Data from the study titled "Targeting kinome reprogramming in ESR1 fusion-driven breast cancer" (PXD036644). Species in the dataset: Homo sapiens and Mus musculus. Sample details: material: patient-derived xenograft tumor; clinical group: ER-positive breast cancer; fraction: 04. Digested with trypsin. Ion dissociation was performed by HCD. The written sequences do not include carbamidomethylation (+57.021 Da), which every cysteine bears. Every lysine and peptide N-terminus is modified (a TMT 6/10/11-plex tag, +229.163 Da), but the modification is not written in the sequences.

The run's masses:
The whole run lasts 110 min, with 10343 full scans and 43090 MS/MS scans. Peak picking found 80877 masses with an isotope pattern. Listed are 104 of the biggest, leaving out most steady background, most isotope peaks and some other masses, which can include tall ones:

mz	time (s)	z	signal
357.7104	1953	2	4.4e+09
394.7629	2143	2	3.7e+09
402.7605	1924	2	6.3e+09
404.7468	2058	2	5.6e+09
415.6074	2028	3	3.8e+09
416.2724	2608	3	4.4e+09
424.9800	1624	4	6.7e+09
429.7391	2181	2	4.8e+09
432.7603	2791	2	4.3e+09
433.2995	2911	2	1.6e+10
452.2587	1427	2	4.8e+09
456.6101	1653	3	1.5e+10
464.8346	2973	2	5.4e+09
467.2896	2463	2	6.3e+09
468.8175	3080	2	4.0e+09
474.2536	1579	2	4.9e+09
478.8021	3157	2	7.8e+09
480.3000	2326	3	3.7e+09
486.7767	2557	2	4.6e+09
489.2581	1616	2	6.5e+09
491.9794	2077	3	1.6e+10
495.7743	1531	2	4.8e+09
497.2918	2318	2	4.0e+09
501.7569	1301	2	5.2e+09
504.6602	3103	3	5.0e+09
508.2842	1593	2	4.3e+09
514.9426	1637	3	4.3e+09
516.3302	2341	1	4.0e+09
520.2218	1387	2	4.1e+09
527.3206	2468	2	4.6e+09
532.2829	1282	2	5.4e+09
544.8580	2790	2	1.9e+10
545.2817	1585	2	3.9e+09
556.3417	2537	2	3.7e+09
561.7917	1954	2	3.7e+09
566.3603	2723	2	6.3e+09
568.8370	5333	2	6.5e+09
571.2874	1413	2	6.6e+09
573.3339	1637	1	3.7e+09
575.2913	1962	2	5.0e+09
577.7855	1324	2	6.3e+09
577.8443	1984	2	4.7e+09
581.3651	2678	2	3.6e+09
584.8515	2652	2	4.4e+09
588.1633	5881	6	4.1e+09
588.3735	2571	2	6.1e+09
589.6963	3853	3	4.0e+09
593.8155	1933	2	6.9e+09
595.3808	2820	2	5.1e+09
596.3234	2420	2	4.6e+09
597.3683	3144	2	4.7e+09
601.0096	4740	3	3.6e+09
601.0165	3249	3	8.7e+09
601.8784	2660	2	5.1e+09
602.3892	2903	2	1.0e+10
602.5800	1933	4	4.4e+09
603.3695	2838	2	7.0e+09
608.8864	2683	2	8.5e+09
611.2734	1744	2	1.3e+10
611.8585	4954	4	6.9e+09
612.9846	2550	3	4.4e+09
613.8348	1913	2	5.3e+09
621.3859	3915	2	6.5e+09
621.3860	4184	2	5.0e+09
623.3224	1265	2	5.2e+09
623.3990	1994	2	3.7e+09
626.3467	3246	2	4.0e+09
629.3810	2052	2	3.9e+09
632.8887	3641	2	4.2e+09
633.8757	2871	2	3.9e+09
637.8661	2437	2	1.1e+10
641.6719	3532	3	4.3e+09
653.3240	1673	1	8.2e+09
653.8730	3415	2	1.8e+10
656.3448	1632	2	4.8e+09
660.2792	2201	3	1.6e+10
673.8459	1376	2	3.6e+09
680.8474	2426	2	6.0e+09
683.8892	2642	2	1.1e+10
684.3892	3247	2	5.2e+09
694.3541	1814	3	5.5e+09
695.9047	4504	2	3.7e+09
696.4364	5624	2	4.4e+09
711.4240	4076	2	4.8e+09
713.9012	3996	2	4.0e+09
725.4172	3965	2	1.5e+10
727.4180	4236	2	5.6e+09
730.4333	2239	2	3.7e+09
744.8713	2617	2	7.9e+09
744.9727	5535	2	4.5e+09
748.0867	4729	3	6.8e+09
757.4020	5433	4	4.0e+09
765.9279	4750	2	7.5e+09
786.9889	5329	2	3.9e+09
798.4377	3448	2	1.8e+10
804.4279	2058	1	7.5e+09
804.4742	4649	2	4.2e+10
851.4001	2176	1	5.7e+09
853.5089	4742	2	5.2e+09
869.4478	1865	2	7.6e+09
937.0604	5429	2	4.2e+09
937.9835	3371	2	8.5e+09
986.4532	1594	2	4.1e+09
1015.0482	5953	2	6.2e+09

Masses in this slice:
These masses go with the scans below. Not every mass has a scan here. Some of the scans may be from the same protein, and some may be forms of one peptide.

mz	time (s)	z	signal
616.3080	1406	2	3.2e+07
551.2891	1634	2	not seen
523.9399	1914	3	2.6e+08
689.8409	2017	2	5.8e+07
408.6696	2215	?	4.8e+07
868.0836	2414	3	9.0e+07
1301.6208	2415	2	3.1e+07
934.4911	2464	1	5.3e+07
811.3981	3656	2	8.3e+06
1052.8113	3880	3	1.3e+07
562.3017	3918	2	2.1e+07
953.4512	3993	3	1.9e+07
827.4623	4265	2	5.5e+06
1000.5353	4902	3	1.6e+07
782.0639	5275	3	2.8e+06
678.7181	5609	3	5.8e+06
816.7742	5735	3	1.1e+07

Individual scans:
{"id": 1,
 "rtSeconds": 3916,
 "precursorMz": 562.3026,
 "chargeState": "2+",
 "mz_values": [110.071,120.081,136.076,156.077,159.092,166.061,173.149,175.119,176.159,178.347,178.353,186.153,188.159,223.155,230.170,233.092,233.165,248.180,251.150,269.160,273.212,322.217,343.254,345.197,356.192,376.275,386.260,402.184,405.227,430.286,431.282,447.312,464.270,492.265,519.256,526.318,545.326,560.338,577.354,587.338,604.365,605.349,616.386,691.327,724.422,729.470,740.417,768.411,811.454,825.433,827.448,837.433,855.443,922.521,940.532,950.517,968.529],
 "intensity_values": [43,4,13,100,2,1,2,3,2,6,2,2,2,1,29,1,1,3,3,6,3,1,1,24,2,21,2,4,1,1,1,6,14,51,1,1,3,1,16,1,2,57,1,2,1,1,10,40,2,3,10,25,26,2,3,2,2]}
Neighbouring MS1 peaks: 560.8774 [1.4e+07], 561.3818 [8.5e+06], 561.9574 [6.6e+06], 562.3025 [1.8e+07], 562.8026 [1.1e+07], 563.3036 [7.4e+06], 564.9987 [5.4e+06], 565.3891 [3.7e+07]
Best match: DFIYSLH [99%]
Assignments: 156.08 y1, 605.35 b3, 492.27 b2, 110.07 H immonium, 768.41 b4, 230.17 cleaved tag, 855.44 b5, 837.43 b5-H2O, 345.20 b1, 577.35 a3, 464.27 a2, 136.08 Y immonium, 740.42 a4, 827.45 a5, 269.16 y2, 120.08 F immonium, 251.15 y2-H2O, 940.53 a6, 950.52 b6-H2O, 356.19 y3, 968.53 b6, 519.26 y4, 587.34 b3-H2O

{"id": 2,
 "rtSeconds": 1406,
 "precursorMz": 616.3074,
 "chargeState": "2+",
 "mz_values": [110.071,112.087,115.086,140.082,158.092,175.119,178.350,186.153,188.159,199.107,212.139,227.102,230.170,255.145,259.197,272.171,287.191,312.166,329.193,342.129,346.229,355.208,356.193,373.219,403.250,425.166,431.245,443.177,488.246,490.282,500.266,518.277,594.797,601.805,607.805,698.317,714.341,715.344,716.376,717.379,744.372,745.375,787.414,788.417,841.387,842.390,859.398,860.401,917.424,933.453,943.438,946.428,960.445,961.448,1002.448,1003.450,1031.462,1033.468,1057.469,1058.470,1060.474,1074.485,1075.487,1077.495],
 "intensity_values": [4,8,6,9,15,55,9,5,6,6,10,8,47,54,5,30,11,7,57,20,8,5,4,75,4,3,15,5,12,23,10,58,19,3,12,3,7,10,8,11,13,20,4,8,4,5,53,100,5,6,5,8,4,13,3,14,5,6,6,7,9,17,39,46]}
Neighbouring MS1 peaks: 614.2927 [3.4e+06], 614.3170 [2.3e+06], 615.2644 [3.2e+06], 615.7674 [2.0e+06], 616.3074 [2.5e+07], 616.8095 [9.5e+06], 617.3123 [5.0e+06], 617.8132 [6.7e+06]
Best match: GSGSPEDTPR [99%]
Assignments: 373.22 y3, 518.28 b4, 175.12 y1, 255.15 y2-NH3, 859.40 b7, 230.17 cleaved tag, 272.17 y2, 490.28 a4, 342.13 internal-PED, 158.09 y1-NH3, 431.25 b3, 744.37 b6, 488.25 y4, 287.19 b1, 500.27 b4-H2O, 716.38 a6, 227.10 internal-PE, 346.23 a2, 112.09 R-NH3 immonium, 714.34 y6, 199.11 internal-TP, 259.20 a1, 355.21 y3-H2O, 443.18 internal-PEDT, 356.19 y3-NH3, 960.45 b8, 841.39 b7-H2O, 403.25 a3

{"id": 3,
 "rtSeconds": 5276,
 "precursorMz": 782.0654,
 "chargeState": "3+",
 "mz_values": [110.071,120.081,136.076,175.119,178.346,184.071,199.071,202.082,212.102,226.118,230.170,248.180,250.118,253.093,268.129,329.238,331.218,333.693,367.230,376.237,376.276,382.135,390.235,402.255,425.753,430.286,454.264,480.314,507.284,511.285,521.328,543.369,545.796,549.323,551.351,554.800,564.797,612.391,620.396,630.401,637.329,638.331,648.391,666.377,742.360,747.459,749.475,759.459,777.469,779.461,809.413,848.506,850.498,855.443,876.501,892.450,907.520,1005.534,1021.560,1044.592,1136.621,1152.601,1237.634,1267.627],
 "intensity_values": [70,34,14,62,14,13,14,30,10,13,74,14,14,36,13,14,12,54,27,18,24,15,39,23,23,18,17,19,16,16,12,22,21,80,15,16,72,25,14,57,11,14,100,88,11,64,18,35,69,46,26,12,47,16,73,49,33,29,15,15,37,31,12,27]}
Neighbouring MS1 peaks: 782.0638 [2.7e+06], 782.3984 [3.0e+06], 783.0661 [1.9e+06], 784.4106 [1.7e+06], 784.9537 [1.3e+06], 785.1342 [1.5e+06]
Best match: TAFVVEHDFIM[Oxidation]ATYLADR [99%]
Assignments: 648.39 b4, 549.32 b3, 230.17 cleaved tag, 876.50 b6, 564.80 b8 2+, 110.07 H immonium, 747.46 b5, 175.12 y1, 892.45 y8-CH4SO, 120.08 F immonium, 1152.60 y10-CH4SO, 1005.53 y9-CH4SO, 1267.63 y11-CH4SO, 809.41 y7, 402.26 b2, 507.28 b7 2+, 382.14 internal-EHD, 620.40 a4, 638.33 b9 2+, 136.08 Y immonium, 848.51 a6, 521.33 a3, 331.22 b1, 637.33 y5

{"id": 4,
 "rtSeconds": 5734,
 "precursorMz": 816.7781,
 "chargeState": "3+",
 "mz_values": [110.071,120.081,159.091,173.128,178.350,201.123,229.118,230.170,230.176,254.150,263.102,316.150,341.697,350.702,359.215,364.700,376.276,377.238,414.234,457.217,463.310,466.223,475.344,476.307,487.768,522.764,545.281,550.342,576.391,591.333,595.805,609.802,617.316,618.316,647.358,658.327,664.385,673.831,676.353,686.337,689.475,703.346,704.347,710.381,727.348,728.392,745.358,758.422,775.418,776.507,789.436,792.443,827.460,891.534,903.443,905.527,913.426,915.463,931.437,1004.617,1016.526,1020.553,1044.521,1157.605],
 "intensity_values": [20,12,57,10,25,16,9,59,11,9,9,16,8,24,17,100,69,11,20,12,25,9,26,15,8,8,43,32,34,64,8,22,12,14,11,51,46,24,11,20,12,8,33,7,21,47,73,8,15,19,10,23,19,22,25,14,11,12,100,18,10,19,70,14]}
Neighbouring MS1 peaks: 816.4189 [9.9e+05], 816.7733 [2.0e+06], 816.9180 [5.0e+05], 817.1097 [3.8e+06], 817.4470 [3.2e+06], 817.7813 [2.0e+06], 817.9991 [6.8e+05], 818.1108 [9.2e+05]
Best match: EPSDSWLIASLDLQNSSK [90%]
Assignments: 931.44 b6, 745.36 b5, 1044.52 b7, 376.28 y1, 230.17 cleaved tag, 159.09 W immonium, 658.33 b4, 664.39 y4, 550.34 y3, 903.44 a6, 463.31 y2, 792.44 y5, 727.35 b5-H2O, 1020.55 y7, 359.22 b1, 201.12 internal-SL, 316.15 internal-SLD, 775.42 y5-NH3, 1157.61 b8, 905.53 y6, 913.43 b6-H2O, 647.36 y4-NH3, 1016.53 a7, 173.13 internal-SL-CO, 229.12 internal-LD
Likely co-fragmented peptide: FVDHVFDEQVIDSLTVK/3 at m/z 817.12, with 475.34 y2, 476.31 b2, 576.39 y3, 591.33 b3, 689.48 y4, 728.39 b4, 776.51 y5, 827.46 b5, 891.53 y6, 1004.62 y7

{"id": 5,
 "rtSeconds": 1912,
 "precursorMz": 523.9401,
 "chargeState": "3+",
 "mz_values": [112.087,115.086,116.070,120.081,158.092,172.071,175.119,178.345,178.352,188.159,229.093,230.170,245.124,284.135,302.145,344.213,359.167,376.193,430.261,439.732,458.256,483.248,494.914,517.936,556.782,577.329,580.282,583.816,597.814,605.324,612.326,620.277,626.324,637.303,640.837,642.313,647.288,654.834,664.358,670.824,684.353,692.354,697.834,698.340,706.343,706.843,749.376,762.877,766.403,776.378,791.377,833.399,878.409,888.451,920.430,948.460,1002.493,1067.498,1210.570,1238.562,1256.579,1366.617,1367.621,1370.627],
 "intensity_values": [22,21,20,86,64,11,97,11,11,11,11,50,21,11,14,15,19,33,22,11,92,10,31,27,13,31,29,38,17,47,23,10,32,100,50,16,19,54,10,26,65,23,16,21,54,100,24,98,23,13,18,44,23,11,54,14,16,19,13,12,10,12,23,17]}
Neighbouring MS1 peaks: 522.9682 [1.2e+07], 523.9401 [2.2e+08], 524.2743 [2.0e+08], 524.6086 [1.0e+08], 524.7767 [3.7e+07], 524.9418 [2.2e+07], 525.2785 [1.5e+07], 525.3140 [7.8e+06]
Best match: not identified

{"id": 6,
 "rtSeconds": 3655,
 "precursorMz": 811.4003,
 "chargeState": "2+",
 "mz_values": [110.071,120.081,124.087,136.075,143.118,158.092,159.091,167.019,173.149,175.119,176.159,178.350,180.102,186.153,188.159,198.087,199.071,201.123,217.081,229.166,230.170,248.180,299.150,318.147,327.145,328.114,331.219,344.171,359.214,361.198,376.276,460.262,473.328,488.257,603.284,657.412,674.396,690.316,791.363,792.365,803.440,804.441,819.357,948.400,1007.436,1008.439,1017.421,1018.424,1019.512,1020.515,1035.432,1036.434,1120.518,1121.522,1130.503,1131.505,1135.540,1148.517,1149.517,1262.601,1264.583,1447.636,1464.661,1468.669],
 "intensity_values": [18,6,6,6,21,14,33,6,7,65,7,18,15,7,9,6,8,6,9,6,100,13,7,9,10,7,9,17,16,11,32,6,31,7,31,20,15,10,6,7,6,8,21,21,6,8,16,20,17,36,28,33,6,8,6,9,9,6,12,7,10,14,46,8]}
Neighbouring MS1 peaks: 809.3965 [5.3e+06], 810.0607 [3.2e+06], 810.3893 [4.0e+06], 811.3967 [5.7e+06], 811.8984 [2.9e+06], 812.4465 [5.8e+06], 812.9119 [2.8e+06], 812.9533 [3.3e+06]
Best match: EEDSEESLLWR [99%]
Assignments: 230.17 cleaved tag, 175.12 y1, 159.09 W immonium, 1036.43 b7 isotope, 603.28 b3, 1035.43 b7, 948.40 b6, 819.36 b5, 1018.42 b7-H2O isotope, 344.17 y2-NH3, 1019.51 y8, 1017.42 b7-H2O, 359.21 b1, 674.40 y5, 158.09 y1-NH3, 361.20 y2, 690.32 b4, 331.22 a1, 1121.52 a8 isotope, 488.26 b2, 1120.52 a8, 803.44 y6, 1148.52 b8, 1007.44 a7, 460.26 a2, 791.36 a5, 1130.50 b8-H2O

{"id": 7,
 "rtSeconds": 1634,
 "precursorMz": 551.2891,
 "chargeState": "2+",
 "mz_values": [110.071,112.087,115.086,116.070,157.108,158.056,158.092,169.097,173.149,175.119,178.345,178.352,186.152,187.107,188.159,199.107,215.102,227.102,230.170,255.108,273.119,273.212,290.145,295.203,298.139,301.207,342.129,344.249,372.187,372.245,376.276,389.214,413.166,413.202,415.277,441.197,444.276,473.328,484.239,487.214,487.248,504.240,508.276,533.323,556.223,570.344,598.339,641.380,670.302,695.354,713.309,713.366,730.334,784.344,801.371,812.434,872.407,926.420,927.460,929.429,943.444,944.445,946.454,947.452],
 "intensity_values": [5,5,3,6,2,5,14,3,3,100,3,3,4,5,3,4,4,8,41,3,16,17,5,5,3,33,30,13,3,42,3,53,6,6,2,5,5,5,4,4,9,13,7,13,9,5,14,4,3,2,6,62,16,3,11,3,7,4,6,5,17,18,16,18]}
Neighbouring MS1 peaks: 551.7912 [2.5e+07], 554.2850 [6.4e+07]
Best match: AAPEDVDR [99%]
Assignments: 175.12 y1, 713.37 b5, 389.21 y3, 372.25 b2, 230.17 cleaved tag, 301.21 b1, 342.13 internal-PED, 273.21 a1, 730.33 y6, 273.12 y2-NH3, 158.09 y1-NH3, 598.34 b4, 344.25 a2, 504.24 y4, 801.37 y7, 556.22 internal-PEDVD, 227.10 internal-PE, 927.46 b7, 413.17 internal-APED, 713.31 y6-NH3, 441.20 internal-PEDV, 570.34 a4, 112.09 R-NH3 immonium, 187.11 internal-DV-CO, 290.15 y2, 199.11 internal-PE-CO, 215.10 internal-DV, 487.21 y4-NH3, 372.19 y3-NH3, 169.10 internal-AP, 298.14 internal-APE, 812.43 b6, 784.34 y7-NH3, 157.11 y1-H2O, 695.35 b5-H2O

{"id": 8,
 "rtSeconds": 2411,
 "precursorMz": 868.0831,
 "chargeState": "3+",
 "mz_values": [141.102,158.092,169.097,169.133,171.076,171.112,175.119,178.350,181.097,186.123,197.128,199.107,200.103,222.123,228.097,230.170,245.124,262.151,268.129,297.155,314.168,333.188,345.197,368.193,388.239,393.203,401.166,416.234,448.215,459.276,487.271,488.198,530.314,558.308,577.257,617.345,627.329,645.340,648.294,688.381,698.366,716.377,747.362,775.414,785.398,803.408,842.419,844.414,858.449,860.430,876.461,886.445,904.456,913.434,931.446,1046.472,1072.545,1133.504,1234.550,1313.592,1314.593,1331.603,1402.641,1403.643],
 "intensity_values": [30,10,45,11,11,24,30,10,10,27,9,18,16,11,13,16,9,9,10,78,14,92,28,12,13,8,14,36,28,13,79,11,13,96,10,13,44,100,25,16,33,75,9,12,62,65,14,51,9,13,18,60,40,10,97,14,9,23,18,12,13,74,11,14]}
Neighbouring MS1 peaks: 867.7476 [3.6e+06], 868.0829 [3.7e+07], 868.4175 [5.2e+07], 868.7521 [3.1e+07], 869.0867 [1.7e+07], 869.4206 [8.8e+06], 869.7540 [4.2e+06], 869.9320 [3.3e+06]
Best match: DAAASASTPAQAPTSDSPVAEDASR [99%]
Assignments: 645.34 b5, 931.45 y9, 558.31 b4, 333.19 y3, 487.27 b3, 297.16 internal-PAQ, 716.38 b6, 1331.60 y13, 803.41 b7, 785.40 b7-H2O, 886.45 b8-H2O, 844.41 y8, 169.10 internal-PA, 627.33 b5-H2O, 904.46 b8, 416.23 b2, 698.37 b6-H2O, 141.10 internal-PA-CO, 175.12 y1, 448.22 y4, 345.20 b1, 648.29 y6, 171.11 internal-VA, 1133.50 y11, 876.46 a8, 199.11 internal-TP, 1234.55 y12, 230.17 cleaved tag, 688.38 a6, 200.10 internal-AQ, 1403.64 y14 isotope, 1046.47 y10, 401.17 internal-PTSD, 459.28 a3, 1314.59 y13-H2O isotope, 388.24 a2, 617.35 a5, 530.31 a4, 1313.59 y13-H2O, 775.41 a7, 368.19 internal-PAQA, 169.13 internal-PV-CO, 1402.64 y14, 488.20 internal-PTSDS, 913.43 y9-H2O, 577.26 y5, 181.10 internal-TP-H2O, 158.09 y1-NH3, 1072.55 b10, 747.36 y7, 245.12 y2-NH3, 197.13 internal-PV, 262.15 y2

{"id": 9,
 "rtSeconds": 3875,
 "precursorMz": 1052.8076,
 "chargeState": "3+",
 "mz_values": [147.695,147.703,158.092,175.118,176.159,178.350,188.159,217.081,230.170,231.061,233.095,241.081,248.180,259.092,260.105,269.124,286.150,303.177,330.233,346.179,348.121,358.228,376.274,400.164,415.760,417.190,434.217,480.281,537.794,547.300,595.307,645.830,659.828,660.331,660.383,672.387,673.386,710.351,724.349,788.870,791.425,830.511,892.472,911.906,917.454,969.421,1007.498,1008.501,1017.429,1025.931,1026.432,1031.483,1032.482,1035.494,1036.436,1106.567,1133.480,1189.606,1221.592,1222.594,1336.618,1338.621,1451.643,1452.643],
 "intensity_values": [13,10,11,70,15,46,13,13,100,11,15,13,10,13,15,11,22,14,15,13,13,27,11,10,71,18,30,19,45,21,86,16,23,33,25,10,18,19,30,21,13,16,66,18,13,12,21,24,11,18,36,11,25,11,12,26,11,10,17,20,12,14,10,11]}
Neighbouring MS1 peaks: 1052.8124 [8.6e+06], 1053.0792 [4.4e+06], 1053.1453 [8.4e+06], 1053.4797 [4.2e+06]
Best match: QKDEDDEEEEDDDVDTMLIMQR [99%]
Assignments: 230.17 cleaved tag, 595.31 b6 2+, 415.76 b3 2+, 175.12 y1, 892.47 y7, 537.79 b5 2+, 1026.43 b13 2+ isotope, 660.33 b7 2+ isotope, 724.35 b8 2+, 434.22 y3, 358.23 b1, 1106.57 y9, 660.38 y5, 1008.50 y8 isotope, 659.83 b7 2+, 286.15 y2-NH3, 1007.50 y8, 788.87 b9 2+, 547.30 y4, 1222.59 y10 isotope, 480.28 b4 2+, 417.19 y3-NH3, 1025.93 b13 2+, 1221.59 y10, 830.51 b3, 330.23 a1, 260.11 internal-MQ, 233.10 internal-TM, 303.18 y2, 259.09 internal-EE, 791.43 y6, 241.08 internal-EE-H2O, 346.18 internal-TML, 217.08 internal-DT, 348.12 internal-DTM, 1336.62 y11, 1452.64 y12 isotope, 158.09 y1-NH3, 231.06 internal-DD, 1189.61 b6, 1451.64 y12

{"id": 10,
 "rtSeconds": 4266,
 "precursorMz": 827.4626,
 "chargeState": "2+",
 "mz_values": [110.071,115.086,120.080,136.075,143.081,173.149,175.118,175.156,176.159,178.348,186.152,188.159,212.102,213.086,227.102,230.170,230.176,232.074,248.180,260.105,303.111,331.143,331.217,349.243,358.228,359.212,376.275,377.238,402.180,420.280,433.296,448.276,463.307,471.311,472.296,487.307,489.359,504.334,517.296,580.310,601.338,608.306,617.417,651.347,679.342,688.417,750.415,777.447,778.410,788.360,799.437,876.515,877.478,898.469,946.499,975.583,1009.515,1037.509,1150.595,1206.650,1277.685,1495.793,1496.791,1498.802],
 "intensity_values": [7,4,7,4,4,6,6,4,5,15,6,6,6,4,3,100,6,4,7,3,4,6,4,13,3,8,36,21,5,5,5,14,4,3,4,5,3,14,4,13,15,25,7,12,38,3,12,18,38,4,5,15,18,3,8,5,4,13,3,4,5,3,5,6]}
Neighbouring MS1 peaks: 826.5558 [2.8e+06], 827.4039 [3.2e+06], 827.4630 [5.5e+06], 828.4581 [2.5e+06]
Best match: FACAVVCIQK [99%]
Assignments: 230.17 cleaved tag, 679.34 b4, 778.41 b5, 376.28 y1, 608.31 b3, 377.24 b1, 777.45 y4, 877.48 b6, 876.52 y5, 448.28 b2, 504.33 y2, 1037.51 b7, 349.24 a1, 580.31 a3, 651.35 a4, 750.42 a5, 617.42 y3, 120.08 F immonium, 331.14 internal-CAV, 975.58 y6, 420.28 a2, 402.18 internal-CIQ, 1277.69 y9, 487.31 y2-NH3, 1009.52 a7, 303.11 internal-ACA, 232.07 internal-AC, 1206.65 y8, 260.11 internal-VC, 1150.60 b8

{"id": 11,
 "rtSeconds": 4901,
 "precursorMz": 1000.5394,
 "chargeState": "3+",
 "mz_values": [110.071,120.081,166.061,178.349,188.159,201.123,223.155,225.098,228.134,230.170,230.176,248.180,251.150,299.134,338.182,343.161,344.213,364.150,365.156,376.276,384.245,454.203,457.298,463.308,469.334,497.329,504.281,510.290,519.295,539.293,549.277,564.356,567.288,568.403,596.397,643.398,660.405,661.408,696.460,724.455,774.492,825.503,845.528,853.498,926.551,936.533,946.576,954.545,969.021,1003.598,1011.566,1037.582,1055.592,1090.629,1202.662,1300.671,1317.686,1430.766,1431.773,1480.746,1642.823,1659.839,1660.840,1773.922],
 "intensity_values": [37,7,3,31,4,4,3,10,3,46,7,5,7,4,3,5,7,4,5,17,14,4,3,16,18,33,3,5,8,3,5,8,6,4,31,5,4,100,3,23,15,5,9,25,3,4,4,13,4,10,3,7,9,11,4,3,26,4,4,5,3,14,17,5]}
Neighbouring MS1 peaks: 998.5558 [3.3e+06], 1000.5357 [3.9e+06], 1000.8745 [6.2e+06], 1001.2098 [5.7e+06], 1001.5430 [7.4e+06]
Best match: PGIVQETTFDLGGDIHSGTALPTSK [99%]
Assignments: 661.41 y4, 230.17 cleaved tag, 110.07 H immonium, 497.33 b3, 596.40 b4, 1317.69 b10, 853.50 b6, 724.46 b5, 469.33 a3, 1660.84 b14 isotope, 376.28 y1, 463.31 y2, 774.49 y5, 1659.84 b14, 384.25 b2, 954.55 b7, 1090.63 y9, 225.10 internal-HS, 1003.60 y8, 1055.59 b8, 845.53 y6, 564.36 y3, 1037.58 b8-H2O, 120.08 F immonium, 251.15 internal-IH, 825.50 a6, 643.40 y4-H2O, 343.16 internal-DLGG, 364.15 internal-TFD, 1431.77 b11 isotope, 568.40 a4, 1430.77 b11, 1202.66 b9, 936.53 b7-H2O, 946.58 y7, 1642.82 b14-NH3, 228.13 internal-VQ, 696.46 a5, 926.55 a7, 223.16 y2-H2O 2+, 1300.67 b10-NH3, 338.18 internal-IHS

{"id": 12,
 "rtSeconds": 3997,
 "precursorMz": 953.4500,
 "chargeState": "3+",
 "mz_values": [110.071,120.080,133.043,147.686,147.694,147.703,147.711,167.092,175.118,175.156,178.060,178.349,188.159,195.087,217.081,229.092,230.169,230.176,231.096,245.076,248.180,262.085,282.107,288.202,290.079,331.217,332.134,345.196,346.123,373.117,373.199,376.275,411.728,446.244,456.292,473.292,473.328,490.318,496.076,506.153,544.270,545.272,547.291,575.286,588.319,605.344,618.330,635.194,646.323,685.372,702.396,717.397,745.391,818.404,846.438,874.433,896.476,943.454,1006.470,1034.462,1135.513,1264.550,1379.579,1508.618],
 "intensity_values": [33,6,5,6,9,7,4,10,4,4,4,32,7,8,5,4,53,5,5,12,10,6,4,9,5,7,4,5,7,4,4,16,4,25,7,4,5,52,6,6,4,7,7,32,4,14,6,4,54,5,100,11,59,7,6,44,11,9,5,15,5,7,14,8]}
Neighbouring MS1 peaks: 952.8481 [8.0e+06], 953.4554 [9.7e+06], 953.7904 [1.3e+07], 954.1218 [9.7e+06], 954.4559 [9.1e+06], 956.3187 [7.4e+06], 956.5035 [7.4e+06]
Best match: TDEAVECTEDELNNLGHPDNK [99%]
Assignments: 702.40 y4, 745.39 b5, 646.32 b4, 230.17 cleaved tag, 490.32 y2, 874.43 b6, 110.07 H immonium, 575.29 b3, 446.24 b2, 376.28 y1, 1034.46 b7, 1379.58 b10, 605.34 y3, 245.08 internal-DE, 896.48 y6, 717.40 a5, 167.09 internal-GH-CO, 195.09 internal-GH, 1508.62 b11, 547.29 a3, 331.22 b1, 346.12 internal-TED, 1264.55 b9, 846.44 a6, 618.33 a4, 262.09 internal-CT, 506.15 internal-CTED, 231.10 internal-TE, 217.08 internal-DE-CO, 1135.51 b8, 290.08 internal-EC, 685.37 y4-NH3, 133.04 C(cam) immonium, 1006.47 a7, 473.29 y2-NH3, 588.32 y3-NH3, 229.09 internal-NN

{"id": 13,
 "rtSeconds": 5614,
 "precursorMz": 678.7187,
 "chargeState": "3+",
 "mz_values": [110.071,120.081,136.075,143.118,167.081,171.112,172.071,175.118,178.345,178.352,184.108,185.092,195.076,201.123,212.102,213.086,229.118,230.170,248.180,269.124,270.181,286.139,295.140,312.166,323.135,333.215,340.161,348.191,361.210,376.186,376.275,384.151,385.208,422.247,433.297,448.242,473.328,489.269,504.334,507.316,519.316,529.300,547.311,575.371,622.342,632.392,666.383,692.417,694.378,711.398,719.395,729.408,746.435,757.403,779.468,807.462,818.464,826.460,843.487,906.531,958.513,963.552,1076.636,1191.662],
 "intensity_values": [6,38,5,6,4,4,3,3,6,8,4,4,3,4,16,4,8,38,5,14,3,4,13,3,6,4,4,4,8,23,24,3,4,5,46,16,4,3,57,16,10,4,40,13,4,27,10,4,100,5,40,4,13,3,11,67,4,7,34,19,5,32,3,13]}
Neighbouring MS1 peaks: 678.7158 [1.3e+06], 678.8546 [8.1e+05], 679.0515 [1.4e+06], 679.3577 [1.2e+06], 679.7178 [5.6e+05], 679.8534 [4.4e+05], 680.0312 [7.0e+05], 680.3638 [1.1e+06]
Best match: MSVFIVGIDPNGAAGK [99%]
Assignments: 694.38 b4, 807.46 b5, 504.33 y3, 433.30 y2, 547.31 b3, 120.08 F immonium, 230.17 cleaved tag, 843.49 y7, 963.55 b7, 632.39 y5, 376.28 y1, 906.53 b6, 448.24 b2, 212.10 internal-PN, 269.12 internal-PNG, 746.44 y6, 1191.66 b9, 575.37 y4, 779.47 a5, 666.38 a4, 519.32 a3, 361.21 b1, 229.12 internal-ID, 826.46 y7-NH3, 143.12 internal-GI-CO, 422.25 y7 2+, 958.51 y8, 729.41 y6-NH3, 201.12 internal-ID-CO, 529.30 b3-H2O, 213.09 internal-DP, 185.09 internal-DP-CO, 184.11 internal-PN-CO, 171.11 internal-GI, 340.16 internal-PNGA, 385.21 internal-VGID, 333.22 a1, 286.14 internal-GID, 1076.64 b8, 384.15 internal-DPNG, 172.07 internal-NG, 270.18 internal-IVG

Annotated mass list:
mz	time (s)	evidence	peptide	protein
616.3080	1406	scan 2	GSGSPEDTPR	DOCK6
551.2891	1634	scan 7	AAPEDVDR	DOCK6
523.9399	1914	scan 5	unknown	-
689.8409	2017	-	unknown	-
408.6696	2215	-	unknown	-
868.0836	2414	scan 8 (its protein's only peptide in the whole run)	DAAASASTPAQAPTSDSPVAEDASR	GFER (rests on one peptide)
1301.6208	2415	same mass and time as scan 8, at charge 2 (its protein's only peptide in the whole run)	DAAASASTPAQAPTSDSPVAEDASR	GFER (rests on one peptide)
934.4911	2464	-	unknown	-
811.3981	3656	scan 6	EEDSEESLLWR	Mamdc2
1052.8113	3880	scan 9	QKDEDDEEEEDDDVDTMLIMQR	AFDN
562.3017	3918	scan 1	DFIYSLH	TMEM65
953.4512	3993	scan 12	TDEAVECTEDELNNLGHPDNK	MALT1
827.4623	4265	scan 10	FACAVVCIQK	ABCE1
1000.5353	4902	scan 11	PGIVQETTFDLGGDIHSGTALPTSK	AFDN
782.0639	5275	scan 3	TAFVVEHDFIM[Oxidation]ATYLADR	ABCE1
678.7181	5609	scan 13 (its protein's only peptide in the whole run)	MSVFIVGIDPNGAAGK	MPDZ (rests on one peptide)
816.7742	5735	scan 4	EPSDSWLIASLDLQNSSK	Mamdc2

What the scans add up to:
- Scans 2 and 7: 2 peptides of Dedicator of cytokinesis protein 6 (DOCK6, Q96HP0, Homo sapiens). These scans cover residues 175-184 and 210-217 of its 2047 residues.
- Scans 3 and 10: 2 peptides of ATP-binding cassette sub-family E member 1 (ABCE1, P61221, Homo sapiens). These scans cover residues 225-234 and 514-531 of its 599 residues.
- Scans 4 and 6: 2 peptides of MAM domain-containing protein 2 (Mamdc2, Q3U4I9, Mus musculus). These scans cover residues 120-137 and 604-614 of its 686 residues.
- Scans 9 and 11: 2 peptides of Afadin (AFDN, P55196, Homo sapiens). These scans cover residues 526-550 and 1575-1596 of its 1824 residues.